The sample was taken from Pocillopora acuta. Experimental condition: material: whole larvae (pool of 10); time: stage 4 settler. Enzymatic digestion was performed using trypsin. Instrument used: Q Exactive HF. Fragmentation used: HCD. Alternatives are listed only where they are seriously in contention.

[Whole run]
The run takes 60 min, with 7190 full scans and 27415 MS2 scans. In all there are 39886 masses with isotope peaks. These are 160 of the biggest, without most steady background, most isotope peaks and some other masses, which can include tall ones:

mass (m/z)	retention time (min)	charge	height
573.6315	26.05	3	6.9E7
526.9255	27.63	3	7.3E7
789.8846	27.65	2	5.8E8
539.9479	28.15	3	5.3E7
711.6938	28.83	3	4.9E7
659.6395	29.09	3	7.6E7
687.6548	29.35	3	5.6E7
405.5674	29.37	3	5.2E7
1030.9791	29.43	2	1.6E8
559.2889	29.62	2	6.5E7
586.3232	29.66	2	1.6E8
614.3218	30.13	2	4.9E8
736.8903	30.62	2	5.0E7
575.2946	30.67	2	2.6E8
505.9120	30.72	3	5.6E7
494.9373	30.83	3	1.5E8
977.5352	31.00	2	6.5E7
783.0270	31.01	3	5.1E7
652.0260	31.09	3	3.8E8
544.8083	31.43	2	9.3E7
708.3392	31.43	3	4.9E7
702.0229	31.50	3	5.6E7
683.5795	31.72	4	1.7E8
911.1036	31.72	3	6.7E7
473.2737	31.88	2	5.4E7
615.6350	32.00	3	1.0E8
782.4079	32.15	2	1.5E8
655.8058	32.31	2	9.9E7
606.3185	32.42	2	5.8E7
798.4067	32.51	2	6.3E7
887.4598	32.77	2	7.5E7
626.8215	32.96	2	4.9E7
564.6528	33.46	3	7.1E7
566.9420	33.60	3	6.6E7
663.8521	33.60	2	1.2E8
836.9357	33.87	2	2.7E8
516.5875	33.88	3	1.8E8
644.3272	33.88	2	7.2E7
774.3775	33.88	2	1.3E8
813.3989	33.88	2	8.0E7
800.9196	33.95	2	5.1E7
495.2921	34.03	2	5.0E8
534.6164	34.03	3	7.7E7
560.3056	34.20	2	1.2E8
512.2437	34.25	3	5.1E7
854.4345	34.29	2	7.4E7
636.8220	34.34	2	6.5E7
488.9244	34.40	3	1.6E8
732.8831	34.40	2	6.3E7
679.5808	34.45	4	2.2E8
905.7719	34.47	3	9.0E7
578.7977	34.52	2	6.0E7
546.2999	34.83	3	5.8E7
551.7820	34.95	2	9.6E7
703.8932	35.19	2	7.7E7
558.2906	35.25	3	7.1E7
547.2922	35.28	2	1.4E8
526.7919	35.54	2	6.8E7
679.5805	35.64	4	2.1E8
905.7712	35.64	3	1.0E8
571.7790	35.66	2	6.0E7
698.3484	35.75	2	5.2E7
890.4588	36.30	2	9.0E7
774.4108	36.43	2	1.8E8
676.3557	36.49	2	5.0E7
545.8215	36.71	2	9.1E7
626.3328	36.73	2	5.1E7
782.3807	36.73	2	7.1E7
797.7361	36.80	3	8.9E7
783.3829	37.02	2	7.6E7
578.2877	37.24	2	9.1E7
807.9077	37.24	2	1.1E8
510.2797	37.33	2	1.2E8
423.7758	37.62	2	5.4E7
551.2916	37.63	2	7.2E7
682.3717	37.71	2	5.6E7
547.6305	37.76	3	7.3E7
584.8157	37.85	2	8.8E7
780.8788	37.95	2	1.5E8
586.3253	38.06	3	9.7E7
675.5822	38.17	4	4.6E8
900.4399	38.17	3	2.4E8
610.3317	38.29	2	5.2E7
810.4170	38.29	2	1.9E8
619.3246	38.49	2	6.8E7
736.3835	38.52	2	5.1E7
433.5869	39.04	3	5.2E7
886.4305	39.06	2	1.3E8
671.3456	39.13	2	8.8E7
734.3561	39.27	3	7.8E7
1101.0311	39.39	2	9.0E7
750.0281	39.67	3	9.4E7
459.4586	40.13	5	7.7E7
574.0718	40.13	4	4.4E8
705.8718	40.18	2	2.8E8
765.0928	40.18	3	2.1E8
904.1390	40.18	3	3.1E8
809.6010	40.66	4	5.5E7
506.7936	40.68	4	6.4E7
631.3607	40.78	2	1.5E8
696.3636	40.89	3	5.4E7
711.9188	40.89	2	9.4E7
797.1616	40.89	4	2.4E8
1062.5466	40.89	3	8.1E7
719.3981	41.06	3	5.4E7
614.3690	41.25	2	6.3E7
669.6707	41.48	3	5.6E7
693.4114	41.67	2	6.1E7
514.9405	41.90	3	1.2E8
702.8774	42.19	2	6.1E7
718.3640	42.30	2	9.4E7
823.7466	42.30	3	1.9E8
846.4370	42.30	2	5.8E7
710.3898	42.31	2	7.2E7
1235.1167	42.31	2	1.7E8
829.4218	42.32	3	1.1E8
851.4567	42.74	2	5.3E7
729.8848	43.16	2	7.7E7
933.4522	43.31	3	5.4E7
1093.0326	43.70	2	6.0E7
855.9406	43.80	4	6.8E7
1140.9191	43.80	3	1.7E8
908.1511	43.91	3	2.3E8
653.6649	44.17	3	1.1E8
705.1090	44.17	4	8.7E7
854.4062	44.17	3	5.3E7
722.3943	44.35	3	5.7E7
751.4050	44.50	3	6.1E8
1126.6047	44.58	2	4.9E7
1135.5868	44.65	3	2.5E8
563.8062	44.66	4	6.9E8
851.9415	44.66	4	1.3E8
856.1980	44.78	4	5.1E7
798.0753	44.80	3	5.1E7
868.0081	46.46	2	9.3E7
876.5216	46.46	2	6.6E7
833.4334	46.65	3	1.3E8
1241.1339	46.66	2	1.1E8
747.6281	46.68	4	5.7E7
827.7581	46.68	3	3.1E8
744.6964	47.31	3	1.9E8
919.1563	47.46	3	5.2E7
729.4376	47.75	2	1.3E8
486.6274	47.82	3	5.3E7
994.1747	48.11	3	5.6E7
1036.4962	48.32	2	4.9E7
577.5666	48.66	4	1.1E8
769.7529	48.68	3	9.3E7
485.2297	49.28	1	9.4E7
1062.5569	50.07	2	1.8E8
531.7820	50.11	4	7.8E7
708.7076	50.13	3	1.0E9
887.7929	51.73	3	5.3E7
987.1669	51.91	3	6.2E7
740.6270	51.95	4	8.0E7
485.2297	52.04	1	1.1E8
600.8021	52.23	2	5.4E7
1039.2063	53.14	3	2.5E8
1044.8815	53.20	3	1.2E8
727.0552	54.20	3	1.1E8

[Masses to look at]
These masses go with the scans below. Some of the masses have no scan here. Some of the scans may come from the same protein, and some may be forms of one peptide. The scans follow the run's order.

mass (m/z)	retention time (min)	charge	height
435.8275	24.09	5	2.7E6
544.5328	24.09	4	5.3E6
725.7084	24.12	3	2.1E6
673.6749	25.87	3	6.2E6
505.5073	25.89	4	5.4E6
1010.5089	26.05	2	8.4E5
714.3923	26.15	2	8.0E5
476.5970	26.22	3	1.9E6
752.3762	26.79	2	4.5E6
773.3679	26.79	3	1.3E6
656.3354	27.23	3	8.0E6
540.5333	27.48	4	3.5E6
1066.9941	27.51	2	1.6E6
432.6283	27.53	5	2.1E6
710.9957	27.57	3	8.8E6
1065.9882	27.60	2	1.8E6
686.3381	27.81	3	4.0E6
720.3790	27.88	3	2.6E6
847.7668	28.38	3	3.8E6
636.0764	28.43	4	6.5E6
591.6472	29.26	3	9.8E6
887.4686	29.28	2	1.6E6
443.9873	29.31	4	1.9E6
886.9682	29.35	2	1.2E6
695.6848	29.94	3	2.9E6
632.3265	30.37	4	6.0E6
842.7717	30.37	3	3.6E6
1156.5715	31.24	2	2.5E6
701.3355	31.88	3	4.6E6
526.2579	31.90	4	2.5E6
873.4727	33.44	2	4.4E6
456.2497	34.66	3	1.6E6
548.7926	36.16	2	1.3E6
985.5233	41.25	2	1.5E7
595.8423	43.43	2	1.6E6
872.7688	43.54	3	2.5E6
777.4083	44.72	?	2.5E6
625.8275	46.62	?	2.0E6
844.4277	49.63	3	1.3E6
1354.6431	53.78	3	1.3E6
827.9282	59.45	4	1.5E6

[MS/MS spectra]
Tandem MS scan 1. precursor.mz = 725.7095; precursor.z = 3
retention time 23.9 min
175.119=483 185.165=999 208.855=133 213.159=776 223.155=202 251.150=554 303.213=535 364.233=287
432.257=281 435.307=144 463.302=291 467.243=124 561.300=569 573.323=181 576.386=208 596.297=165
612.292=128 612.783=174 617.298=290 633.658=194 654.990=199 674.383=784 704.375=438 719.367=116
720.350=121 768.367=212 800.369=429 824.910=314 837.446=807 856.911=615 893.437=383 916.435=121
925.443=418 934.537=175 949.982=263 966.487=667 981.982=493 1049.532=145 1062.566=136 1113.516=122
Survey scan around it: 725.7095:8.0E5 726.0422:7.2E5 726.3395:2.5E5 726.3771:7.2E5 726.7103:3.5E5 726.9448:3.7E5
Labelled peaks: 175.12 -> y1; 185.17 -> a2; 213.16 -> b2; 223.16 -> internal-LH-CO; 251.15 -> internal-LH; 303.21 -> y2; 364.23 -> internal-ILH; 432.26 -> y3; 435.31 -> a4; 463.30 -> b4; 561.30 -> y4; 576.39 -> b5; 612.29 -> y9-H2O(2+); 612.78 -> y9-NH3(2+); 617.30 -> y14(3+); 654.99 -> y15(3+); 674.38 -> y5; 704.38 -> p-CH4SO(3+); 768.37 -> y12-CH4SO(2+); 800.37 -> y12(2+); 824.91 -> y13-CH4SO(2+); 837.45 -> y6; 856.91 -> y13(2+); 893.44 -> y14-CH4SO(2+); 916.44 -> y14-H2O(2+); 925.44 -> y14(2+); 934.54 -> b8; 949.98 -> y15-CH4SO(2+); 966.49 -> y7; 981.98 -> y15(2+); 1049.53 -> y8-CH4SO; 1113.52 -> y8
Candidate peptides:
1. VILHLKDDQM[Oxidation]EYLEEKR: almost certain
Source protein: Histidine kinase/HSP90-like ATPase domain-containing protein (pdam_00020440, A0A3M6UM75, Pocillopora damicornis)

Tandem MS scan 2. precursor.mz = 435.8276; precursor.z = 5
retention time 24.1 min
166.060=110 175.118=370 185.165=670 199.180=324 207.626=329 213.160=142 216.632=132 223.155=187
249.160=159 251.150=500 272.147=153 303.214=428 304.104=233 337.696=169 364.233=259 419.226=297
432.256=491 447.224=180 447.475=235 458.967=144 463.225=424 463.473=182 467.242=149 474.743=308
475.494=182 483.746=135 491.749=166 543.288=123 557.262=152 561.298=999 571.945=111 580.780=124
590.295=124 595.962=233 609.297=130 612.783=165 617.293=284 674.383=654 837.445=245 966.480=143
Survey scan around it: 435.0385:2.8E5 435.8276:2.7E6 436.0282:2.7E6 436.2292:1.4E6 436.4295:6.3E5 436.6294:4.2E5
Same neutral mass as scan 1, in a different charge state and at about the same time. Shared peaks include scan 1's y1, y2, y3, y4, y5, y6, y7 and y14(3+).
Labelled peaks: 175.12 -> y1; 185.17 -> a2; 207.63 -> y3-H2O(2+); 213.16 -> b2; 216.63 -> y3(2+); 223.16 -> internal-LH-CO; 251.15 -> internal-LH; 272.15 -> y4-H2O(2+); 303.21 -> y2; 337.70 -> y5(2+); 364.23 -> internal-ILH; 419.23 -> y6(2+); 432.26 -> y3; 474.74 -> y7-H2O(2+); 483.75 -> y7(2+); 543.29 -> y4-H2O; 557.26 -> y8(2+); 561.30 -> y4; 612.78 -> y9-NH3(2+); 617.29 -> y14(3+); 674.38 -> y5; 837.45 -> y6; 966.48 -> y7
Candidate peptides:
1. VILHLKDDQM[Oxidation]EYLEEKR: almost certain
Source protein: Histidine kinase/HSP90-like ATPase domain-containing protein (pdam_00020440, A0A3M6UM75, Pocillopora damicornis)

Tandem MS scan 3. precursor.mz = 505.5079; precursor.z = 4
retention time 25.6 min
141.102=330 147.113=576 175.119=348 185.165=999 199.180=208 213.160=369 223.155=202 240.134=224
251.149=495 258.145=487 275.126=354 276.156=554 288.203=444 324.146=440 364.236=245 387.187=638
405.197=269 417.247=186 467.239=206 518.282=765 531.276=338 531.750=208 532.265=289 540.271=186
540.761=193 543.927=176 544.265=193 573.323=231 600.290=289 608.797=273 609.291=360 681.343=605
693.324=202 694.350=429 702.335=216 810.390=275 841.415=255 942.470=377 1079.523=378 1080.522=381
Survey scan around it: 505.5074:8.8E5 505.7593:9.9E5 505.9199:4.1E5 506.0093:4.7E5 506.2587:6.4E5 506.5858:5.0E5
Compared with scan 2, this peptide measures about 156.10 Da lighter. Recurring here: scan 2's b2. Moved by the same mass: scan 2's y2 to 147.11 (y1 here), y3 to 276.16 (y2 here), y4 to 405.20 (y3 here), y5 to 518.28 (y4 here), y6 to 681.34 (y5 here).
Labelled peaks: 147.11 -> y1; 185.17 -> a2; 213.16 -> b2; 258.15 -> y2-H2O; 276.16 -> y2; 364.24 -> internal-ILH; 387.19 -> y3-H2O; 405.20 -> y3; 518.28 -> y4; 681.34 -> y5; 810.39 -> y6
Candidate peptides:
1. VILHLKDDQM[Oxidation]EYLEEK: highly likely
Source protein: Histidine kinase/HSP90-like ATPase domain-containing protein (pdam_00020440, A0A3M6UM75, Pocillopora damicornis)

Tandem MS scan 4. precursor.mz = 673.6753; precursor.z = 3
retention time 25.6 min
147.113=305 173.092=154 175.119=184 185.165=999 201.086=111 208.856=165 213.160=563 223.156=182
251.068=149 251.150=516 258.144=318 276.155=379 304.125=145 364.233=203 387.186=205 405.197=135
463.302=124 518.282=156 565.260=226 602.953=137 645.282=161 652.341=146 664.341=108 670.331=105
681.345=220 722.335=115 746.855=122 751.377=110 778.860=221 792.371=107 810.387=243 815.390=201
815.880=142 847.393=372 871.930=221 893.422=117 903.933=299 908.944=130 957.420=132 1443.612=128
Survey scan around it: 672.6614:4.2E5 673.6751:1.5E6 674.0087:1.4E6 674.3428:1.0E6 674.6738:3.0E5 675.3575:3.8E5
The same neutral mass as scan 3, in a different charge state and at about the same time. The peaks in common include scan 3's b2, y1, y2, y3, y4, y5 and y6.
Labelled peaks: 147.11 -> y1; 185.17 -> a2; 213.16 -> b2; 223.16 -> internal-LH-CO; 251.15 -> internal-LH; 258.14 -> y2-H2O; 276.16 -> y2; 364.23 -> internal-ILH; 387.19 -> y3-H2O; 405.20 -> y3; 463.30 -> b4; 518.28 -> y4; 565.26 -> y13(3+); 602.95 -> y14(3+); 652.34 -> p-CH4SO(3+); 681.35 -> y5; 751.38 -> b12(2+); 778.86 -> y12(2+); 792.37 -> y6-H2O; 810.39 -> y6; 815.39 -> y13-CH4SO(2+); 847.39 -> y13(2+); 871.93 -> y14-CH4SO(2+); 893.42 -> y7-CH4SO; 903.93 -> y14(2+); 957.42 -> y7
Candidate peptides:
1. VILHLKDDQM[Oxidation]EYLEEK: almost certain
Source protein: Histidine kinase/HSP90-like ATPase domain-containing protein (pdam_00020440, A0A3M6UM75, Pocillopora damicornis)

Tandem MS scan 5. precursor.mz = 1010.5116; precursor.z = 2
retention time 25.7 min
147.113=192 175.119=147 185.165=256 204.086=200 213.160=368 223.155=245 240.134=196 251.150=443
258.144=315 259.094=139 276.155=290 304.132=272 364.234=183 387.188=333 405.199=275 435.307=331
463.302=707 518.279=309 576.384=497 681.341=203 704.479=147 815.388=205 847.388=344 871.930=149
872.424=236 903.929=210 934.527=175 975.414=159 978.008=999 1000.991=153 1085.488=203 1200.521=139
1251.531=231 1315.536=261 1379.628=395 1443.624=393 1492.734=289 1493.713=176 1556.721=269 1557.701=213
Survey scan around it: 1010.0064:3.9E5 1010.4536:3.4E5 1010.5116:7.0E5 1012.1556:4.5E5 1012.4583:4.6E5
Labelled peaks: 147.11 -> y1; 185.17 -> a2; 213.16 -> b2; 223.16 -> internal-LH-CO; 251.15 -> internal-LH; 258.14 -> y2-H2O; 259.09 -> internal-EE; 276.16 -> y2; 364.23 -> internal-ILH; 387.19 -> y3-H2O; 405.20 -> y3; 435.31 -> a4; 463.30 -> b4; 518.28 -> y4; 576.38 -> b5; 681.34 -> y5; 704.48 -> b6; 815.39 -> y13-CH4SO(2+); 847.39 -> y13(2+); 871.93 -> y14-CH4SO(2+); 872.42 -> b14(2+); 903.93 -> y14(2+); 934.53 -> b8; 978.01 -> p-CH4SO(2+); 1000.99 -> p-H2O(2+); 1085.49 -> y8; 1200.52 -> y9; 1251.53 -> y10-CH4SO; 1315.54 -> y10; 1379.63 -> y11-CH4SO; 1443.62 -> y11; 1556.72 -> y12
Candidate peptides:
1. VILHLKDDQM[Oxidation]EYLEEK picked at isotope +1: almost certain
Source protein: Histidine kinase/HSP90-like ATPase domain-containing protein (pdam_00020440, A0A3M6UM75, Pocillopora damicornis)

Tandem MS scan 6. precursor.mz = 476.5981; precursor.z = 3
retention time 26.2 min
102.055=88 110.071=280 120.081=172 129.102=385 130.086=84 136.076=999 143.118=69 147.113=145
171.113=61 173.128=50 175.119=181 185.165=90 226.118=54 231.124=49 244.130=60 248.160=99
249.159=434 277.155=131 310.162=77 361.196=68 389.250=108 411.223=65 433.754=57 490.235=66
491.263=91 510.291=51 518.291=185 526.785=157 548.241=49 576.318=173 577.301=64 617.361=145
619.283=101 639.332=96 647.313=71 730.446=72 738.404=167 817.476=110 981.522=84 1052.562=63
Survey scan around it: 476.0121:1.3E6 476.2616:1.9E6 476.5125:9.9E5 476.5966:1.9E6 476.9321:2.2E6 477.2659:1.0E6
Labelled peaks: 102.06 -> Imm-E; 129.10 -> y1-H2O; 130.09 -> y1-NH3; 136.08 -> Imm-Y; 143.12 -> internal-VA-CO; 147.11 -> y1; 171.11 -> internal-VA; 244.13 -> internal-DK; 248.16 -> y2; 249.16 -> a2; 277.16 -> b2; 361.20 -> y6-NH3(2+); 411.22 -> y3; 433.75 -> y7(2+); 491.26 -> y8(2+); 510.29 -> y4; 526.79 -> y9(2+); 576.32 -> y10(2+); 639.33 -> y5; 738.40 -> y6; 981.52 -> y8; 1052.56 -> y9
Candidate peptides:
1. YLVADKVEVYTK: almost certain
Source protein: Histidine kinase/HSP90-like ATPase domain-containing protein (pdam_00020440, A0A3M6UM75, Pocillopora damicornis)

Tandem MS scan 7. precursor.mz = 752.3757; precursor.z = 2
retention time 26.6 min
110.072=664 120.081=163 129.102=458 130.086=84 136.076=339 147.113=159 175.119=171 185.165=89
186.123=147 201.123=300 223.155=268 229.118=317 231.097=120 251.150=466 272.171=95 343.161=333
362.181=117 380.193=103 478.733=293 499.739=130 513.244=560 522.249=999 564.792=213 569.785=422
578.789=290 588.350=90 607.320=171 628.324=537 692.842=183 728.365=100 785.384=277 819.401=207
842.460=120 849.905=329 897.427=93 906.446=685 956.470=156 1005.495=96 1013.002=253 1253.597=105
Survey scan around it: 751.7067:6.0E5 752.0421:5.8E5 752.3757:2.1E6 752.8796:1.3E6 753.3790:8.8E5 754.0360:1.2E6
Labelled peaks: 110.07 -> Imm-H; 201.12 -> internal-SI; 223.16 -> a2; 229.12 -> internal-VE; 231.10 -> y2-H2O; 251.15 -> b2; 362.18 -> b3-H2O; 380.19 -> b3; 478.73 -> b8(2+); 513.24 -> b9-H2O(2+); 522.25 -> b9(2+); 569.79 -> b10-H2O(2+); 578.79 -> b10(2+); 607.32 -> b5; 628.32 -> b11(2+); 692.84 -> b12(2+); 819.40 -> b7; 897.43 -> y8; 1253.60 -> y11
Candidate peptides:
1. HLELNPDHSIVET: almost certain
Source protein: Histidine kinase/HSP90-like ATPase domain-containing protein (pdam_00020440, A0A3M6UM75, Pocillopora damicornis)

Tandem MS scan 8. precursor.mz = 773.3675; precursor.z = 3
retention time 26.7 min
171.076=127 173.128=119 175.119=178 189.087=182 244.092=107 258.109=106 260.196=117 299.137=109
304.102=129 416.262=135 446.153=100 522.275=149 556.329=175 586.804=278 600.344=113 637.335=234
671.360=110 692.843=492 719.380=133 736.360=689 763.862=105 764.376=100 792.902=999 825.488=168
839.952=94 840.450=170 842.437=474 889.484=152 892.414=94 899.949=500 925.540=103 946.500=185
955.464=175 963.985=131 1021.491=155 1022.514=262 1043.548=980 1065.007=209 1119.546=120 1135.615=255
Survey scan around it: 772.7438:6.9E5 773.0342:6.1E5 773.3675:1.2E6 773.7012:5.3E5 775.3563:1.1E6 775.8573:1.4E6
Labelled peaks: 171.08 -> b2-H2O; 175.12 -> y1; 189.09 -> b2; 244.09 -> internal-DQ; 258.11 -> b3-H2O; 446.15 -> internal-SDQD; 556.33 -> y5; 586.80 -> y11(2+); 671.36 -> y6; 692.84 -> y13(2+); 736.36 -> y14(2+); 792.90 -> y15(2+); 842.44 -> y16(2+); 899.95 -> y17(2+); 955.46 -> y18-NH3(2+); 963.99 -> y18(2+); 1021.49 -> y19(2+); 1065.01 -> y20(2+)
Candidate peptides:
1. STSDQDVLSPDVSISDDGRPAR picked at isotope +1: almost certain
Source protein: Laminin subunit alpha (pdam_00003709, A0A3M6UEK2, Pocillopora damicornis)

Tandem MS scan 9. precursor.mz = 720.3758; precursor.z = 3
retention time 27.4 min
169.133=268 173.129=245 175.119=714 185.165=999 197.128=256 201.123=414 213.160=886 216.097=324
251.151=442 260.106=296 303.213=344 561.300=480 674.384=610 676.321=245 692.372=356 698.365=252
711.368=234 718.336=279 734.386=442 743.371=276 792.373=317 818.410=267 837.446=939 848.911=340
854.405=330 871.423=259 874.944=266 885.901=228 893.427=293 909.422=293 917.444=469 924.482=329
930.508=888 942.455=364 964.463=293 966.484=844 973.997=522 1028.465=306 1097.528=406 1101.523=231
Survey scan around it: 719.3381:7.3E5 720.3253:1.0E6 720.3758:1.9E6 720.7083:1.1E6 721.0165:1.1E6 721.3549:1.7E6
Against scan 2, this peptide measures about 16.00 Da lighter. The peaks in common include that scan's b2, y1, y2, y4, y5, y6 and y7.
Labelled peaks: 175.12 -> y1; 185.17 -> a2; 213.16 -> b2; 251.15 -> internal-LH; 260.11 -> internal-QM; 303.21 -> y2; 561.30 -> y4; 674.38 -> y5; 743.37 -> b12(2+); 792.37 -> y12(2+); 837.45 -> y6; 848.91 -> y13(2+); 917.44 -> y14(2+); 966.48 -> y7; 974.00 -> y15(2+); 1097.53 -> y8
Candidate peptides:
1. VILHLKDDQMEYLEEKR: almost certain
Source protein: Histidine kinase/HSP90-like ATPase domain-containing protein (pdam_00020440, A0A3M6UM75, Pocillopora damicornis)

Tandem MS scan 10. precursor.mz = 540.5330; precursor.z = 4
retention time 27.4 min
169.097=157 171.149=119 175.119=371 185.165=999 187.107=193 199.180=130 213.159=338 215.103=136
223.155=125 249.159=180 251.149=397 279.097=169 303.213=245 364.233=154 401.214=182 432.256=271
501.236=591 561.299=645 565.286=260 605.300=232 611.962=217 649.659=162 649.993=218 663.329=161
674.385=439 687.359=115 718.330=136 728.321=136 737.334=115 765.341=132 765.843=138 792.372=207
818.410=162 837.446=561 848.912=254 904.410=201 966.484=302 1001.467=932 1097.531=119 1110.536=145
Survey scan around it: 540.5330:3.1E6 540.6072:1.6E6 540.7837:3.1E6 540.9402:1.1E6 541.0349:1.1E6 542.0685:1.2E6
The same neutral mass as scan 9, in a different charge state and at about the same time. The peaks in common include that scan's y2, y4, y5, y6, y7, y8, y12(2+) and y13(2+).
Labelled peaks: 175.12 -> y1; 185.17 -> a2; 213.16 -> b2; 223.16 -> internal-LH-CO; 251.15 -> internal-LH; 303.21 -> y2; 364.23 -> internal-ILH; 432.26 -> y3; 561.30 -> y4; 611.96 -> y14(3+); 649.66 -> y15(3+); 649.99 -> y15(3+) M+1; 674.39 -> y5; 687.36 -> y16(3+); 728.32 -> y11(2+); 792.37 -> y12(2+); 837.45 -> y6; 848.91 -> y13(2+); 966.48 -> y7; 1097.53 -> y8
Candidate peptides:
1. VILHLKDDQMEYLEEKR: almost certain
Source protein: Histidine kinase/HSP90-like ATPase domain-containing protein (pdam_00020440, A0A3M6UM75, Pocillopora damicornis)
Another precursor seems to contribute: VDYIKPPSDGFPER, charge 3, m/z 540.61; its peaks: 215.10 -> b2; 401.21 -> y3; 605.30 -> y5; 904.41 -> y8; 1001.47 -> y9

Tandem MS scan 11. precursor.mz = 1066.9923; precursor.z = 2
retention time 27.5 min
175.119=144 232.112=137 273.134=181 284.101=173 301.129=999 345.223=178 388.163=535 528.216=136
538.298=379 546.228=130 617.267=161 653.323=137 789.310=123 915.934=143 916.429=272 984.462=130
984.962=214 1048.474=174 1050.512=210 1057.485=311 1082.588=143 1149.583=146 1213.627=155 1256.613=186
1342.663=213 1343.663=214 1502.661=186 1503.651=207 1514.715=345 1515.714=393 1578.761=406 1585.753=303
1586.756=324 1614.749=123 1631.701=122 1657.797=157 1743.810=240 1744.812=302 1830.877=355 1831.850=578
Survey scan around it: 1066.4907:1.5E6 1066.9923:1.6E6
Labelled peaks: 175.12 -> y1; 273.13 -> a2; 301.13 -> b2; 388.16 -> b3; 528.22 -> b5-H2O; 538.30 -> y4; 546.23 -> b5; 617.27 -> b6; 653.32 -> y5; 789.31 -> b8; 915.93 -> y17(2+); 916.43 -> y17(2+) M+1; 984.46 -> y18(2+); 984.96 -> y18(2+) M+1; 1057.49 -> p-NH3(2+); 1082.59 -> y9; 1213.63 -> y10; 1342.66 -> y11; 1343.66 -> y11 M+1; 1514.72 -> y13; 1515.71 -> y13 M+1; 1585.75 -> y14; 1586.76 -> y14 M+1; 1743.81 -> y16; 1744.81 -> y16 M+1; 1830.88 -> y17
Candidate peptides:
1. YHSSAAGDEMTSLKDYVTR picked at isotope +2: almost certain
Source protein: Histidine kinase/HSP90-like ATPase domain-containing protein (pdam_00020440, A0A3M6UM75, Pocillopora damicornis)

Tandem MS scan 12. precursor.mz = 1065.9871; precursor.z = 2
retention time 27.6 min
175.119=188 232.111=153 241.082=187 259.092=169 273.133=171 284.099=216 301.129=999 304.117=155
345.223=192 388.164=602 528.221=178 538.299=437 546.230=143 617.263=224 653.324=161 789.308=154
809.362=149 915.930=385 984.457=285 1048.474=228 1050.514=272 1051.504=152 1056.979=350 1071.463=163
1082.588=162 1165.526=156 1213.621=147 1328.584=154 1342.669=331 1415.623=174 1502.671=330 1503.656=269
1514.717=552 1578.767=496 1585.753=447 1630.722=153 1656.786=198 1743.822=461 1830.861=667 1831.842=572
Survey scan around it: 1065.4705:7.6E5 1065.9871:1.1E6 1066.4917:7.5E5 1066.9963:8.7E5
Labelled peaks: 175.12 -> y1; 273.13 -> a2; 301.13 -> b2; 388.16 -> b3; 528.22 -> b5-H2O; 538.30 -> y4; 546.23 -> b5; 617.26 -> b6; 653.32 -> y5; 789.31 -> b8; 915.93 -> y17(2+); 984.46 -> y18(2+); 1056.98 -> p-H2O(2+); 1082.59 -> y9; 1213.62 -> y10; 1342.67 -> y11; 1514.72 -> y13; 1585.75 -> y14; 1656.79 -> y15; 1743.82 -> y16; 1830.86 -> y17
Candidate peptides:
1. YHSSAAGDEMTSLKDYVTR: almost certain
Source protein: Histidine kinase/HSP90-like ATPase domain-containing protein (pdam_00020440, A0A3M6UM75, Pocillopora damicornis)

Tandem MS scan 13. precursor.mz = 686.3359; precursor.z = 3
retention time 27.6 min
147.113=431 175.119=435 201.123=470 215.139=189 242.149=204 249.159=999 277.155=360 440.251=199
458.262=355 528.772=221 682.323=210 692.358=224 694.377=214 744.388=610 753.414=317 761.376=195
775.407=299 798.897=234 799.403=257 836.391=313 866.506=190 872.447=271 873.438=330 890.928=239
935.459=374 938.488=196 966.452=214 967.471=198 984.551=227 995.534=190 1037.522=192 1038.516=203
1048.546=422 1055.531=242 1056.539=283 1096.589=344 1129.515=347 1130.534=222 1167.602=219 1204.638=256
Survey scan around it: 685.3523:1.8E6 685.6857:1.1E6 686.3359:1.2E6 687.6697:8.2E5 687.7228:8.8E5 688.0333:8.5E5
Labelled peaks: 147.11 -> y1; 249.16 -> a2; 277.16 -> b2; 836.39 -> y7; 890.93 -> y16(2+); 935.46 -> y8; 984.55 -> y9-CH4SO; 1048.55 -> y9; 1204.64 -> y11
Candidate peptides:
1. IYFEDNAGVIVNNKGEM[Oxidation]K: highly likely
Source protein: Large ribosomal subunit protein uL14 (pdam_00008183, A0A3M6TCD3, Pocillopora damicornis)

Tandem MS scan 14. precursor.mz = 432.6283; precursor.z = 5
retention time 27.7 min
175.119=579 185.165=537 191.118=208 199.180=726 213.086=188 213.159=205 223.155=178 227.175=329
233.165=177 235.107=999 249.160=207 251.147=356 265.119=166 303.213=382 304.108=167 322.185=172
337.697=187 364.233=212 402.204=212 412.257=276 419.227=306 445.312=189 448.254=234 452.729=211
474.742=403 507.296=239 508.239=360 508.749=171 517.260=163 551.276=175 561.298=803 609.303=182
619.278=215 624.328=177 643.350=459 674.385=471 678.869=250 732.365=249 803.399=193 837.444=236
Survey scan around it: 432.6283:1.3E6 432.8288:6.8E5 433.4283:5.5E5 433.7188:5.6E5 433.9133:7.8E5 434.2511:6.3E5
Same neutral mass as scan 9, at another charge and at about the same time. The peaks in common include scan 9's b2, y1, y2, y4, y5 and y6.
Labelled peaks: 175.12 -> y1; 185.17 -> a2; 213.16 -> b2; 303.21 -> y2; 337.70 -> y5(2+); 364.23 -> internal-ILH; 419.23 -> y6(2+); 474.74 -> y7-H2O(2+); 561.30 -> y4; 674.39 -> y5; 837.44 -> y6
Candidate peptides:
1. VILHLKDDQMEYLEEKR: highly likely
Source protein: Histidine kinase/HSP90-like ATPase domain-containing protein (pdam_00020440, A0A3M6UM75, Pocillopora damicornis)

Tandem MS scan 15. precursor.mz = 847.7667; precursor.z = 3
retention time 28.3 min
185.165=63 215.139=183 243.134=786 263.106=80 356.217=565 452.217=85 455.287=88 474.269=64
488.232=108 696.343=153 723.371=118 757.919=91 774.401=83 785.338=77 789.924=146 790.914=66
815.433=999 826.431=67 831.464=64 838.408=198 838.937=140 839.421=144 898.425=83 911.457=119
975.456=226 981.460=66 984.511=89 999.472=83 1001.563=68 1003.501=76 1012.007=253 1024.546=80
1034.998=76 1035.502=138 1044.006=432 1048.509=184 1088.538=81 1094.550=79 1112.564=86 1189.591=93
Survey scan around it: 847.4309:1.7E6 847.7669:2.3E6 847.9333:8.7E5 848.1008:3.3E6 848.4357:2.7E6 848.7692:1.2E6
Labelled peaks: 215.14 -> a2; 243.13 -> b2; 356.22 -> b3; 452.22 -> y4; 455.29 -> b4; 488.23 -> y9(2+); 723.37 -> y7; 774.40 -> y8-CH4SO; 826.43 -> p-CH4SO(3+); 911.46 -> y9-CH4SO; 975.46 -> y9; 1012.01 -> y19-CH4SO(2+); 1024.55 -> y10-CH4SO; 1035.00 -> y19-H2O(2+); 1035.50 -> y19-NH3(2+); 1044.01 -> y19(2+); 1088.54 -> y10; 1189.59 -> y11
Candidate peptides:
1. IEIVPNKDDNTLTIHDTGIGM[Oxidation]TK: highly likely
Source protein: Histidine kinase/HSP90-like ATPase domain-containing protein (pdam_00020440, A0A3M6UM75, Pocillopora damicornis)

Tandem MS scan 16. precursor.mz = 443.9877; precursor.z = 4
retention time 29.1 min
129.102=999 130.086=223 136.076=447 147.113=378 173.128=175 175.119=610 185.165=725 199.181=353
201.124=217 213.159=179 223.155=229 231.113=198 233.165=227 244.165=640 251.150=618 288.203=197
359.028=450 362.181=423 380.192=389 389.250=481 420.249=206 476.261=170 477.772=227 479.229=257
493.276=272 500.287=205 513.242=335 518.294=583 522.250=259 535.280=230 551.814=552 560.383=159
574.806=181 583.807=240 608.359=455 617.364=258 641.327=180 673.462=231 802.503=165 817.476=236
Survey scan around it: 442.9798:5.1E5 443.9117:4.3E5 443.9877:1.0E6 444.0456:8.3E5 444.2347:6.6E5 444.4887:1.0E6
Relative to scan 7, this peptide measures about 269.18 Da heavier. Recurring here: that scan's b2, b3 and b9(2+).
Labelled peaks: 173.13 -> internal-SI-CO; 175.12 -> y1; 185.17 -> internal-IV-CO; 201.12 -> internal-SI; 213.16 -> internal-IV; 223.16 -> a2; 251.15 -> b2; 288.20 -> y2; 362.18 -> b3-H2O; 380.19 -> b3; 389.25 -> y3; 477.77 -> y8(2+); 493.28 -> b4; 500.29 -> y4-H2O; 513.24 -> b9-H2O(2+); 518.29 -> y4; 522.25 -> b9(2+); 535.28 -> y9(2+); 574.81 -> y10-H2O(2+); 583.81 -> y10(2+); 617.36 -> y5; 817.48 -> y7
Candidate peptides:
1. HLELNPDHSIVETLR: almost certain
Source protein: Histidine kinase/HSP90-like ATPase domain-containing protein (pdam_00020440, A0A3M6UM75, Pocillopora damicornis)

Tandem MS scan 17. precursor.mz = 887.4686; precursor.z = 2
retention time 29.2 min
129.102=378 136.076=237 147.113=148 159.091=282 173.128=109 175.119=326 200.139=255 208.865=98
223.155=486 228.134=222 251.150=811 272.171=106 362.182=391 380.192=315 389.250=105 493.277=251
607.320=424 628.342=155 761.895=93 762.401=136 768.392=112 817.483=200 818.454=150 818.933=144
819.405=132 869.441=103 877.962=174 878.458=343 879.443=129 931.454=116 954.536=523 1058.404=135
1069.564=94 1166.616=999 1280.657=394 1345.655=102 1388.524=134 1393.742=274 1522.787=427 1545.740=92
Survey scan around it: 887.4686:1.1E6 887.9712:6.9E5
Labelled peaks: 175.12 -> y1; 200.14 -> internal-LN-CO; 223.16 -> a2; 228.13 -> internal-LN; 251.15 -> b2; 362.18 -> b3-H2O; 380.19 -> b3; 389.25 -> y3; 493.28 -> b4; 607.32 -> b5; 761.90 -> y13(2+); 762.40 -> y13(2+) M+1; 817.48 -> y7; 819.41 -> b7; 877.96 -> p-H2O(2+); 878.46 -> p-NH3(2+); 954.54 -> y8; 1069.56 -> y9; 1166.62 -> y10; 1280.66 -> y11; 1393.74 -> y12; 1522.79 -> y13
Candidate peptides:
1. HLELNPDHSIVETLR picked at isotope +1: almost certain
Source protein: Histidine kinase/HSP90-like ATPase domain-containing protein (pdam_00020440, A0A3M6UM75, Pocillopora damicornis)

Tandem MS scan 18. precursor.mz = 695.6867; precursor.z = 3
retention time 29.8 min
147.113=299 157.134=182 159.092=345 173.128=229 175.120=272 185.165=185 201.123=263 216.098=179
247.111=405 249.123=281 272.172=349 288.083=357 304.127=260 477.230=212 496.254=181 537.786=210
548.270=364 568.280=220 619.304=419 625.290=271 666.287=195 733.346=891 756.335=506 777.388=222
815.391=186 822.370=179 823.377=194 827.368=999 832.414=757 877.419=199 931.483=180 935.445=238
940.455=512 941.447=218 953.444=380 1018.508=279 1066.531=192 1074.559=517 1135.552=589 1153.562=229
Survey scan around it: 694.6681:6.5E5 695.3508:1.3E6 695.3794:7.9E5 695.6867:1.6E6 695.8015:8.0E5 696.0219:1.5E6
Labelled peaks: 147.11 -> y1; 157.13 -> a2; 159.09 -> Imm-W; 173.13 -> internal-SI-CO; 201.12 -> internal-SI; 477.23 -> y4; 548.27 -> y5; 568.28 -> b11-H2O(2+); 619.30 -> y6; 733.35 -> y7; 815.39 -> y8-NH3; 832.41 -> y8; 931.48 -> y9; 935.45 -> b9-H2O; 953.44 -> b9; 1018.51 -> y10; 1066.53 -> b10; 1135.55 -> b11-H2O; 1153.56 -> b11
Candidate peptides:
1. LAWVGHDSSISVVNAANESK picked at isotope +1: highly likely
Source protein: Actin-related protein 2/3 complex subunit (pdam_00018505, A0A3M6TET8, Pocillopora damicornis)

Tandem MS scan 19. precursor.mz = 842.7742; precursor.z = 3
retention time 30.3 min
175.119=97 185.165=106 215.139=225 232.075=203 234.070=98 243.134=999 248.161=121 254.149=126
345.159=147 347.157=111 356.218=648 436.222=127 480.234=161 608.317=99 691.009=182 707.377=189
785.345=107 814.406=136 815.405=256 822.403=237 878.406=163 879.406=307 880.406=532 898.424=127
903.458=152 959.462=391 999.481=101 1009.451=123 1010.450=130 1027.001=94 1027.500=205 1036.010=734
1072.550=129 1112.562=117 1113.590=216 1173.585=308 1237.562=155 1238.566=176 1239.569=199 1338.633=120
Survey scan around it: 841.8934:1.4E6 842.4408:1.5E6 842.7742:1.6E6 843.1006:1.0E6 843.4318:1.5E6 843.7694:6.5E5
Labelled peaks: 215.14 -> a2; 243.13 -> b2; 248.16 -> y2; 356.22 -> b3; 436.22 -> y4; 480.23 -> y9(2+); 707.38 -> y7; 822.40 -> y8; 959.46 -> y9; 1027.00 -> y19-H2O(2+); 1027.50 -> y19-NH3(2+); 1036.01 -> y19(2+); 1072.55 -> y10; 1173.59 -> y11
Candidate peptides:
1. IEIVPNKDDNTLTIHDTGIGMTK picked at isotope +1: highly likely
Source protein: Histidine kinase/HSP90-like ATPase domain-containing protein (pdam_00020440, A0A3M6UM75, Pocillopora damicornis)

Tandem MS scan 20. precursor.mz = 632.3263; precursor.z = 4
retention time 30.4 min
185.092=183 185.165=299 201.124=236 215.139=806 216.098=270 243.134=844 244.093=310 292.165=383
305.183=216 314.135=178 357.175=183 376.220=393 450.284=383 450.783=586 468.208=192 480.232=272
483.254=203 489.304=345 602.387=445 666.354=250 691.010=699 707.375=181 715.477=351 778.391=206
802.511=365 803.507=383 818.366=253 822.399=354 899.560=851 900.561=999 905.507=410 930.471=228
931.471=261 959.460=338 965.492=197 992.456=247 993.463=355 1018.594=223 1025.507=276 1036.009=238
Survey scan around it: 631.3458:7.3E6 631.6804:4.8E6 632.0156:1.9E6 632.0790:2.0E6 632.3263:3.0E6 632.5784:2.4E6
Labelled peaks: 215.14 -> a2; 243.13 -> b2; 480.23 -> y9(2+); 691.01 -> y19(3+); 707.38 -> y7; 822.40 -> y8; 959.46 -> y9; 1036.01 -> y19(2+)
Candidate peptides:
1. IEIVPNKDDNTLTIHDTGIGMTK picked at isotope +1: about even
2. IEIVPN[Deamidated]KDDNTLTIHDTGIGMTK: less likely
Source protein: Histidine kinase/HSP90-like ATPase domain-containing protein (pdam_00020440, A0A3M6UM75, Pocillopora damicornis)

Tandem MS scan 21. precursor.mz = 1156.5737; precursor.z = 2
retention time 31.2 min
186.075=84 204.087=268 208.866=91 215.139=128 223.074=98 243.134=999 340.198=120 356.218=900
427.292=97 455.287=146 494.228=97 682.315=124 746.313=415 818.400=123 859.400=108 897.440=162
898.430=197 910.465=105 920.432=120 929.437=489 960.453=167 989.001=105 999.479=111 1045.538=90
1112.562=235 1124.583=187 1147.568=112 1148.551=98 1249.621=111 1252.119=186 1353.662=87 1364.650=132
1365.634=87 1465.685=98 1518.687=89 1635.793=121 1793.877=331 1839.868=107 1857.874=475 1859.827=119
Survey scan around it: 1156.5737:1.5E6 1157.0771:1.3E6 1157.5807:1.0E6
Against scan 15, this peptide measures about 229.15 Da lighter. Recurring here: scan 15's b2, b3 and b4. Moved by the same mass: that scan's y4 to 223.07 (y2 here), y7 to 494.23 (y5 here), y9 to 746.31 (y7 here), y10 to 859.40 (y8 here), y11 to 960.45 (y9 here).
Labelled peaks: 215.14 -> a2; 223.07 -> y2; 243.13 -> b2; 340.20 -> internal-PNK; 356.22 -> b3; 427.29 -> a4; 455.29 -> b4; 494.23 -> y5; 682.32 -> y7-CH4SO; 746.31 -> y7; 859.40 -> y8; 897.44 -> y17-CH4SO(2+); 920.43 -> y17-H2O(2+); 929.44 -> y17(2+); 960.45 -> y9; 989.00 -> b18(2+); 1045.54 -> b19(2+); 1124.58 -> p-CH4SO(2+); 1147.57 -> p-H2O(2+); 1518.69 -> y14; 1793.88 -> y17-CH4SO; 1839.87 -> y17-H2O; 1857.87 -> y17
Candidate peptides:
1. IEIVPNKDDNTLTIHDTGIGM[Oxidation]: almost certain
Source protein: Histidine kinase/HSP90-like ATPase domain-containing protein (pdam_00020440, A0A3M6UM75, Pocillopora damicornis)

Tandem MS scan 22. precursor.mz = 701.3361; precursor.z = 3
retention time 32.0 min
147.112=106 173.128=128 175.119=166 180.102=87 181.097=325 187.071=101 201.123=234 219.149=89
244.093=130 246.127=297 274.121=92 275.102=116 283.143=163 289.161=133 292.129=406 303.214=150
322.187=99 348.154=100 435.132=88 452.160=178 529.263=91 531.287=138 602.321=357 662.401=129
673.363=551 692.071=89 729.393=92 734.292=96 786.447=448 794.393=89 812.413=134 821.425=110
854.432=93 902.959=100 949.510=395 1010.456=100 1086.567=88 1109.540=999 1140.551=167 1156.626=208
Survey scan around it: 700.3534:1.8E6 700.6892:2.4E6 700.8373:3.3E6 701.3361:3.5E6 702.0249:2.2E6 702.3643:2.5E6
Labelled peaks: 147.11 -> y1; 246.13 -> a2; 274.12 -> b2; 1140.55 -> y9
Candidate peptides:
1. C[Carbamidomethyl]LELFAEVTEDKDNYKK: about even
Source protein: Histidine kinase/HSP90-like ATPase domain-containing protein (pdam_00020440, A0A3M6UM75, Pocillopora damicornis), if the peptide is right

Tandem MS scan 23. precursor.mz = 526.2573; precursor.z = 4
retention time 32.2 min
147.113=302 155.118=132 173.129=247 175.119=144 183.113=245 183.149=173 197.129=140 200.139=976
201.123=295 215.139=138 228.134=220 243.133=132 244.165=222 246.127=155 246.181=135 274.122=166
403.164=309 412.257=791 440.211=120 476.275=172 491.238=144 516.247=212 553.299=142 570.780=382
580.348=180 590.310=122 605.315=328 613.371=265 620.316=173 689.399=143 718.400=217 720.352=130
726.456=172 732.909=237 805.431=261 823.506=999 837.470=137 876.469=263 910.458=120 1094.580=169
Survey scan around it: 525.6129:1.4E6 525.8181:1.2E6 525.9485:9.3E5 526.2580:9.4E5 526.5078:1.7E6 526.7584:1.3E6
Labelled peaks: 147.11 -> y1; 246.13 -> a2; 274.12 -> b2; 403.16 -> b3; 516.25 -> b4; 570.78 -> y9(2+); 620.32 -> y10(2+); 720.35 -> y12(2+); 910.46 -> y7
Candidate peptides:
1. C[Carbamidomethyl]LELFAEVTEDKDNYKK: almost certain
Source protein: Histidine kinase/HSP90-like ATPase domain-containing protein (pdam_00020440, A0A3M6UM75, Pocillopora damicornis)

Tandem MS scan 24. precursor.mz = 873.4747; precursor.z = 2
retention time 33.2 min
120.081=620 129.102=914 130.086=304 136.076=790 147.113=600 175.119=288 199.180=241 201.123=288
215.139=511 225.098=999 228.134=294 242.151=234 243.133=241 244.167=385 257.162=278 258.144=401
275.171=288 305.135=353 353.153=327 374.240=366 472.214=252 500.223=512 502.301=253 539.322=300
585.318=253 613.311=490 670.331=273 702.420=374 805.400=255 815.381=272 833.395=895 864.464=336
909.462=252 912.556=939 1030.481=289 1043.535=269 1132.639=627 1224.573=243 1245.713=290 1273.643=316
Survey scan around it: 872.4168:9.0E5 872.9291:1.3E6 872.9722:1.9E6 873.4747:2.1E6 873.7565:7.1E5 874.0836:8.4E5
Labelled peaks: 120.08 -> Imm-F; 129.10 -> y1-H2O; 130.09 -> y1-NH3; 136.08 -> Imm-Y; 147.11 -> y1; 201.12 -> internal-IS; 225.10 -> b2; 228.13 -> internal-QV; 242.15 -> internal-LQ; 257.16 -> y2-H2O; 258.14 -> y2-NH3; 275.17 -> y2; 353.15 -> b3; 374.24 -> y3; 500.22 -> b4; 502.30 -> y4; 539.32 -> internal-PISLQ; 585.32 -> a5; 613.31 -> b5; 670.33 -> b6; 702.42 -> y6; 805.40 -> a7; 815.38 -> b7-H2O; 833.40 -> b7; 864.46 -> p-NH3(2+); 912.56 -> y8; 1043.54 -> b9; 1132.64 -> y10; 1245.71 -> y11
Candidate peptides:
1. HSQFIGYPISLQVQK picked at isotope +1: almost certain
Source protein: Histidine kinase/HSP90-like ATPase domain-containing protein (pdam_00020440, A0A3M6UM75, Pocillopora damicornis)

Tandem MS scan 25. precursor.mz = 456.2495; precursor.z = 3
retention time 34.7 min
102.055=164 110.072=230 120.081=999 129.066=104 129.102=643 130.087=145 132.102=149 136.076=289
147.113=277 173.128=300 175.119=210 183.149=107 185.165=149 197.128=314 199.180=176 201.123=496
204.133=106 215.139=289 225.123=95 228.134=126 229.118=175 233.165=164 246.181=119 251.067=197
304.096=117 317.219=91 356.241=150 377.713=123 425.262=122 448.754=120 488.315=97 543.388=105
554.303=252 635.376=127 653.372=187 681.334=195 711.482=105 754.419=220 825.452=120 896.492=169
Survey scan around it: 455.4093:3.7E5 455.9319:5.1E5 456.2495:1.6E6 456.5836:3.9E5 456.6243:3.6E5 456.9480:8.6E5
Labelled peaks: 102.06 -> a1; 110.07 -> Imm-H; 175.12 -> y1; 215.14 -> a2; 225.12 -> b2-H2O; 377.71 -> y6(2+); 425.26 -> y3; 448.75 -> y8(2+); 554.30 -> y4; 653.37 -> y5; 754.42 -> y6; 825.45 -> y7; 896.49 -> y8
Candidate peptides:
1. EIDIAATVEHLR: almost certain
Source protein: Protein-tyrosine-phosphatase (pdam_00010639, A0A3M6U324, Pocillopora damicornis)

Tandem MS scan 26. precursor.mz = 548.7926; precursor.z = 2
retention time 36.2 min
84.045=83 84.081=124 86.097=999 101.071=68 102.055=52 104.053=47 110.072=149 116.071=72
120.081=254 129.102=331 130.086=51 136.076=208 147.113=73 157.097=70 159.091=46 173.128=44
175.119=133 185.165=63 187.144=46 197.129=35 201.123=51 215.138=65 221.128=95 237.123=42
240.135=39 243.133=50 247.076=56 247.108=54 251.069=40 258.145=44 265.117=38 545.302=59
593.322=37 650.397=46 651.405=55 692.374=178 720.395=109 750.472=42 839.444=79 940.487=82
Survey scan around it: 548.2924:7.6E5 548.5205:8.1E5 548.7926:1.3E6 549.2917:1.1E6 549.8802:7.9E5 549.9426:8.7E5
Labelled peaks: 84.05 -> Imm-E-H2O; 86.10 -> Imm-L/I; 101.07 -> Imm-Q; 102.06 -> Imm-E; 120.08 -> Imm-F; 129.10 -> a2; 157.10 -> b2; 173.13 -> internal-VT-CO; 175.12 -> y1; 201.12 -> internal-VT; 215.14 -> internal-LE-CO; 240.14 -> b3-H2O; 243.13 -> internal-LE; 258.15 -> b3; 545.30 -> y4; 692.37 -> y5; 839.44 -> y6; 940.49 -> y7
Candidate peptides:
1. GVTFFQLER: almost certain
Source protein: Peroxidase (PMEA_00003779, A0AAU9WB24, Pocillopora meandrina)

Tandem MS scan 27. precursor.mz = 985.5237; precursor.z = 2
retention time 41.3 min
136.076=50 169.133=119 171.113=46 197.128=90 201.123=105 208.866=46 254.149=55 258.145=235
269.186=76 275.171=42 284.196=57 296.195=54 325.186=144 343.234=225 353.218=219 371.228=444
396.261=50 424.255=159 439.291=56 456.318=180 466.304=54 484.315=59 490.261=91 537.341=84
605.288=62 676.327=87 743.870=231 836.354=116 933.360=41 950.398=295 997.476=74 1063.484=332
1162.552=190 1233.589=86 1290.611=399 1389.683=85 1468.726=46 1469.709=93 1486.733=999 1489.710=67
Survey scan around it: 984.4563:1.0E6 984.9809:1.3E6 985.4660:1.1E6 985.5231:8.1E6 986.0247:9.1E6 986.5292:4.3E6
Labelled peaks: 169.13 -> internal-PV-CO; 171.11 -> internal-LG; 197.13 -> internal-PV; 201.12 -> b2; 254.15 -> internal-PVG; 258.15 -> y3-NH3; 275.17 -> y3; 284.20 -> internal-LGL; 296.20 -> b3-H2O; 325.19 -> internal-PVGA; 343.23 -> a4; 353.22 -> b4-H2O; 371.23 -> b4; 424.26 -> internal-PVGAV; 456.32 -> a5; 466.30 -> b5-H2O; 484.32 -> b5; 490.26 -> y5; 537.34 -> internal-PVGAVI; 605.29 -> y6; 676.33 -> y7; 743.87 -> y15(2+); 836.35 -> y8; 950.40 -> y9; 1063.48 -> y10; 1162.55 -> y11; 1233.59 -> y12; 1290.61 -> y13; 1389.68 -> y14; 1468.73 -> y15-H2O; 1469.71 -> y15-NH3; 1486.73 -> y15
Candidate peptides:
1. ISLGLPVGAVINC[Carbamidomethyl]ADNTGAK: almost certain
Source protein: Large ribosomal subunit protein uL14 (pdam_00008183, A0A3M6TCD3, Pocillopora damicornis)

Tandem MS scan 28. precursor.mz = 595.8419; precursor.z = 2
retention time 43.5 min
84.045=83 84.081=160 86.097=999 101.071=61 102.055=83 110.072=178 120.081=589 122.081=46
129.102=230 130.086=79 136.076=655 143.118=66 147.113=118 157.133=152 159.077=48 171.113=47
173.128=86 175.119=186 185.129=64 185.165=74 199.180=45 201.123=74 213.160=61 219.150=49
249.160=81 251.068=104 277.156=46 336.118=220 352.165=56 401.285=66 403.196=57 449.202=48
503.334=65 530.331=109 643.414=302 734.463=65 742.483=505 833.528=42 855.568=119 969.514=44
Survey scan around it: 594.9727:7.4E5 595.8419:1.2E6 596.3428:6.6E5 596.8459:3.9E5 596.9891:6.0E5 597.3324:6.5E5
Labelled peaks: 84.05 -> Imm-E-H2O; 86.10 -> Imm-L/I; 102.06 -> Imm-E; 136.08 -> Imm-Y; 175.12 -> y1; 185.17 -> internal-IV-CO; 213.16 -> internal-IV; 249.16 -> internal-YI-CO; 277.16 -> internal-YI; 336.12 -> b3; 401.29 -> y3; 449.20 -> b4; 530.33 -> y4; 643.41 -> y5; 742.48 -> y6; 855.57 -> y7
Candidate peptides:
1. GDYIVLEIIR: almost certain
Source protein: Laminin subunit alpha (pdam_00003709, A0A3M6UEK2, Pocillopora damicornis)

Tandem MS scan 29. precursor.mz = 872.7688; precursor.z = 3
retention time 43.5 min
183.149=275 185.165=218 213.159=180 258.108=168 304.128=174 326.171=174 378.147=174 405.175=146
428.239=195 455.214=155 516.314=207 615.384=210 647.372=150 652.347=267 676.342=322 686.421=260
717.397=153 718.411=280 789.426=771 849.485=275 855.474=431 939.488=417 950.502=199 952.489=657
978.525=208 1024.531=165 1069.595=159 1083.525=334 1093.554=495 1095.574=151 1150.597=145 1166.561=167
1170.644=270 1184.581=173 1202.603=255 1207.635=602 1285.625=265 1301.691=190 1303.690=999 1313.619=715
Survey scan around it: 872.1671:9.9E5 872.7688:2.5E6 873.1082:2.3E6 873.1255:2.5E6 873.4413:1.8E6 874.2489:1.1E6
Labelled peaks: 326.17 -> internal-PID; 455.21 -> internal-EPID; 516.31 -> y4; 615.38 -> y5; 652.35 -> y11(2+); 676.34 -> b6; 686.42 -> y6; 789.43 -> b7; 849.49 -> y7; 952.49 -> b8; 978.53 -> y8; 1083.53 -> b9; 1093.55 -> y9; 1166.56 -> b10-H2O; 1184.58 -> b10; 1285.63 -> a11; 1303.69 -> y11; 1313.62 -> b11
Candidate peptides:
1. SRGFEVLYMTEPIDEYAVQQLK: almost certain
Source protein: Histidine kinase/HSP90-like ATPase domain-containing protein (pdam_00020440, A0A3M6UM75, Pocillopora damicornis)
Another precursor seems to contribute: VLNDKFGIEEGLMTTIHAVTATQK, charge 3, m/z 872.80; its peaks: 213.16 -> b2; 647.37 -> y6; 717.40 -> b6; 718.41 -> y7; 855.47 -> y8; 1069.60 -> y10; 1170.64 -> y11; 1202.60 -> b11; 1301.69 -> y12

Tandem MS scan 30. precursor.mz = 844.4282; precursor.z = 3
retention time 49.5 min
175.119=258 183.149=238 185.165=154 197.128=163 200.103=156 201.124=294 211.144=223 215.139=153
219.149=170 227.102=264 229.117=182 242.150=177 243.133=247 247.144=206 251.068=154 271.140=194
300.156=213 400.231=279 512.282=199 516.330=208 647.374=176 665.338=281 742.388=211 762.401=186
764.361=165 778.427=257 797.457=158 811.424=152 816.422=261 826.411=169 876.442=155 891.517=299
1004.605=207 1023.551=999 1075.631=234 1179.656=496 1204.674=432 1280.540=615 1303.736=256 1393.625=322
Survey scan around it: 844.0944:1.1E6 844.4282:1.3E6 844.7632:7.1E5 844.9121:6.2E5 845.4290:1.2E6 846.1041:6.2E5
Labelled peaks: 512.28 -> y8(2+); 516.33 -> b4; 647.37 -> b5; 762.40 -> b6; 764.36 -> internal-PEYLNF; 797.46 -> y6; 876.44 -> b7; 1023.55 -> y8; 1280.54 -> b10; 1393.63 -> b11
Candidate peptides:
1. RVFIMDNC[Carbamidomethyl]EDLIPEYLNFIK picked at isotope +2: highly likely
Source protein: Histidine kinase/HSP90-like ATPase domain-containing protein (pdam_00020440, A0A3M6UM75, Pocillopora damicornis)

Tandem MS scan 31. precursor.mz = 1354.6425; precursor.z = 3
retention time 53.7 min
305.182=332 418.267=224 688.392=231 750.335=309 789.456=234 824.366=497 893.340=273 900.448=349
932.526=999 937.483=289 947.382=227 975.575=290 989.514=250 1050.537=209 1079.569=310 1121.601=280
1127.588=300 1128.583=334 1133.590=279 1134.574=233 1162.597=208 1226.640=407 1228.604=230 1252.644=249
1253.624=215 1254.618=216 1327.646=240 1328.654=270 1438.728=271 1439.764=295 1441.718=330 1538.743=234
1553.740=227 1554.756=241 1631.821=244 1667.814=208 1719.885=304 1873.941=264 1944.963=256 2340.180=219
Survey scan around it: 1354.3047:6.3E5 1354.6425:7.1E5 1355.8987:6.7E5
Labelled peaks: no ion series assigned
Candidate peptides: unidentified

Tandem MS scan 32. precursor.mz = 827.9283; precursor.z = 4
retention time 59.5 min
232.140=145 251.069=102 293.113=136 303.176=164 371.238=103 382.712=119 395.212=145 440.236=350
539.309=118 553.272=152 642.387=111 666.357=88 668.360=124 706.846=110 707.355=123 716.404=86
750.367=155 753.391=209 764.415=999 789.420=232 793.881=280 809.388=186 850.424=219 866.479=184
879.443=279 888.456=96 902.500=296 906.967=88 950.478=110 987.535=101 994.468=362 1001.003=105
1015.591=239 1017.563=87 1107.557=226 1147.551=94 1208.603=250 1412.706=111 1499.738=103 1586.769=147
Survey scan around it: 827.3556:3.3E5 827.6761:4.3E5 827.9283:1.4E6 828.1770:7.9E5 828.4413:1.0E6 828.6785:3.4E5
Labelled peaks: 232.14 -> y2; 293.11 -> internal-YE; 303.18 -> y3; 382.71 -> y7(2+); 395.21 -> b7(2+); 440.24 -> y4; 539.31 -> y5; 642.39 -> b6; 706.85 -> y13(2+); 750.37 -> y14(2+); 764.42 -> y7; 789.42 -> b7; 793.88 -> y15(2+); 850.42 -> y16(2+); 879.44 -> y8; 902.50 -> b8; 906.97 -> y17(2+); 950.48 -> y18(2+); 994.47 -> y9; 1001.00 -> y19(2+); 1015.59 -> b9; 1107.56 -> y10; 1208.60 -> y11; 1412.71 -> y13; 1499.74 -> y14; 1586.77 -> y15
Candidate peptides:
1. SVKDLVM[Oxidation]LLYETSLLSSGFTLDDPQVHAGR picked at isotope +1: almost certain
Source protein: Histidine kinase/HSP90-like ATPase domain-containing protein (pdam_00020440, A0A3M6UM75, Pocillopora damicornis)

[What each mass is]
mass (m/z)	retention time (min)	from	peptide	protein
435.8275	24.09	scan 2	VILHLKDDQM[Oxidation]EYLEEKR	Histidine kinase/HSP90-like ATPase domain-containing protein (A0A3M6UM75)
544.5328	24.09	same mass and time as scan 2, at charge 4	VILHLKDDQM[Oxidation]EYLEEKR	Histidine kinase/HSP90-like ATPase domain-containing protein (A0A3M6UM75)
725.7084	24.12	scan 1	VILHLKDDQM[Oxidation]EYLEEKR	Histidine kinase/HSP90-like ATPase domain-containing protein (A0A3M6UM75)
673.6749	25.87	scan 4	VILHLKDDQM[Oxidation]EYLEEK	Histidine kinase/HSP90-like ATPase domain-containing protein (A0A3M6UM75)
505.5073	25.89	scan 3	VILHLKDDQM[Oxidation]EYLEEK	Histidine kinase/HSP90-like ATPase domain-containing protein (A0A3M6UM75)
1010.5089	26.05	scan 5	VILHLKDDQM[Oxidation]EYLEEK picked at isotope +1	Histidine kinase/HSP90-like ATPase domain-containing protein (A0A3M6UM75)
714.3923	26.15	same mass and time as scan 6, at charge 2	YLVADKVEVYTK	Histidine kinase/HSP90-like ATPase domain-containing protein (A0A3M6UM75)
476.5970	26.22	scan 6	YLVADKVEVYTK	Histidine kinase/HSP90-like ATPase domain-containing protein (A0A3M6UM75)
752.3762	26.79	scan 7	HLELNPDHSIVET	Histidine kinase/HSP90-like ATPase domain-containing protein (A0A3M6UM75)
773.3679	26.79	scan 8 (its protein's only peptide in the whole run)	STSDQDVLSPDVSISDDGRPAR picked at isotope +1	Laminin subunit alpha (A0A3M6UEK2) (rests on one peptide)
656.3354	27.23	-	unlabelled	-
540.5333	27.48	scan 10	VILHLKDDQMEYLEEKR	Histidine kinase/HSP90-like ATPase domain-containing protein (A0A3M6UM75)
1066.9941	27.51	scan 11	YHSSAAGDEMTSLKDYVTR picked at isotope +2	Histidine kinase/HSP90-like ATPase domain-containing protein (A0A3M6UM75)
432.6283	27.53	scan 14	VILHLKDDQMEYLEEKR	Histidine kinase/HSP90-like ATPase domain-containing protein (A0A3M6UM75)
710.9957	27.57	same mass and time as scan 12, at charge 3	YHSSAAGDEMTSLKDYVTR	Histidine kinase/HSP90-like ATPase domain-containing protein (A0A3M6UM75)
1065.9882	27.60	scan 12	YHSSAAGDEMTSLKDYVTR	Histidine kinase/HSP90-like ATPase domain-containing protein (A0A3M6UM75)
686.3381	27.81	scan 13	IYFEDNAGVIVNNKGEM[Oxidation]K	Large ribosomal subunit protein uL14 (A0A3M6TCD3)
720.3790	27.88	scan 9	VILHLKDDQMEYLEEKR	Histidine kinase/HSP90-like ATPase domain-containing protein (A0A3M6UM75)
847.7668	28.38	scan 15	IEIVPNKDDNTLTIHDTGIGM[Oxidation]TK	Histidine kinase/HSP90-like ATPase domain-containing protein (A0A3M6UM75)
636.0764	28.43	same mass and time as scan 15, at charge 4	IEIVPNKDDNTLTIHDTGIGM[Oxidation]TK	Histidine kinase/HSP90-like ATPase domain-containing protein (A0A3M6UM75)
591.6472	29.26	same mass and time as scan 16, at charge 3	HLELNPDHSIVETLR	Histidine kinase/HSP90-like ATPase domain-containing protein (A0A3M6UM75)
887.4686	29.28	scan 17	HLELNPDHSIVETLR picked at isotope +1	Histidine kinase/HSP90-like ATPase domain-containing protein (A0A3M6UM75)
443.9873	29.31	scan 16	HLELNPDHSIVETLR	Histidine kinase/HSP90-like ATPase domain-containing protein (A0A3M6UM75)
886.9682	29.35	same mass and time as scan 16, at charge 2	HLELNPDHSIVETLR	Histidine kinase/HSP90-like ATPase domain-containing protein (A0A3M6UM75)
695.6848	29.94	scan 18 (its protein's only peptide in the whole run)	LAWVGHDSSISVVNAANESK picked at isotope +1	Actin-related protein 2/3 complex subunit (A0A3M6TET8) (rests on one peptide)
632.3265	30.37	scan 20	IEIVPNKDDNTLTIHDTGIGMTK picked at isotope +1 (uncertain)	Histidine kinase/HSP90-like ATPase domain-containing protein (A0A3M6UM75)
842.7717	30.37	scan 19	IEIVPNKDDNTLTIHDTGIGMTK picked at isotope +1	Histidine kinase/HSP90-like ATPase domain-containing protein (A0A3M6UM75)
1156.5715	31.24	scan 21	IEIVPNKDDNTLTIHDTGIGM[Oxidation]	Histidine kinase/HSP90-like ATPase domain-containing protein (A0A3M6UM75)
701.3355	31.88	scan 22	C[Carbamidomethyl]LELFAEVTEDKDNYKK (uncertain)	Histidine kinase/HSP90-like ATPase domain-containing protein (A0A3M6UM75), if the peptide is right
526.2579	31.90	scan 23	C[Carbamidomethyl]LELFAEVTEDKDNYKK	Histidine kinase/HSP90-like ATPase domain-containing protein (A0A3M6UM75)
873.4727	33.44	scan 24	HSQFIGYPISLQVQK picked at isotope +1	Histidine kinase/HSP90-like ATPase domain-containing protein (A0A3M6UM75)
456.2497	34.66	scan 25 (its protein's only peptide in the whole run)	EIDIAATVEHLR	Protein-tyrosine-phosphatase (A0A3M6U324) (rests on one peptide)
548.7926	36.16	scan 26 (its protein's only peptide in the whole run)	GVTFFQLER	Peroxidase (A0AAU9WB24) (rests on one peptide)
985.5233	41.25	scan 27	ISLGLPVGAVINC[Carbamidomethyl]ADNTGAK	Large ribosomal subunit protein uL14 (A0A3M6TCD3)
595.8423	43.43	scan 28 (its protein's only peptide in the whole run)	GDYIVLEIIR	Laminin subunit alpha (A0A3M6UEK2) (rests on one peptide)
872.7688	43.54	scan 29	SRGFEVLYMTEPIDEYAVQQLK	Histidine kinase/HSP90-like ATPase domain-containing protein (A0A3M6UM75)
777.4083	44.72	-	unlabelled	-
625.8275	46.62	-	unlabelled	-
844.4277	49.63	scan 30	RVFIMDNC[Carbamidomethyl]EDLIPEYLNFIK picked at isotope +2	Histidine kinase/HSP90-like ATPase domain-containing protein (A0A3M6UM75)
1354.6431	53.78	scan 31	unlabelled	-
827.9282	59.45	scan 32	SVKDLVM[Oxidation]LLYETSLLSSGFTLDDPQVHAGR picked at isotope +1	Histidine kinase/HSP90-like ATPase domain-containing protein (A0A3M6UM75)

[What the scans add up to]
- Scans 1, 2, 3, 4, 5, 6, 7, 9, 10, 11, 12, 14, 15, 16, 17, 19, 20, 21, 23, 24, 29, 30 and 32: 13 peptides of Histidine kinase/HSP90-like ATPase domain-containing protein (pdam_00020440, A0A3M6UM75, Pocillopora damicornis). These scans cover residues 77-99, 141-152, 185-201, 209-223, 365-384, 418-434, 463-481, 511-532, 631-645 and 656-685 of its 733 residues. Scan 22 may belong here too.
- Scans 8 and 28: 2 peptides of Laminin subunit alpha (pdam_00003709, A0A3M6UEK2, Pocillopora damicornis). These scans cover residues 834-855 and 3531-3540 of its 3668 residues.
- Scans 13 and 27: 2 peptides of Large ribosomal subunit protein uL14 (pdam_00008183, A0A3M6TCD3, Pocillopora damicornis). These scans cover residues 16-35 and 96-113 of its 140 residues.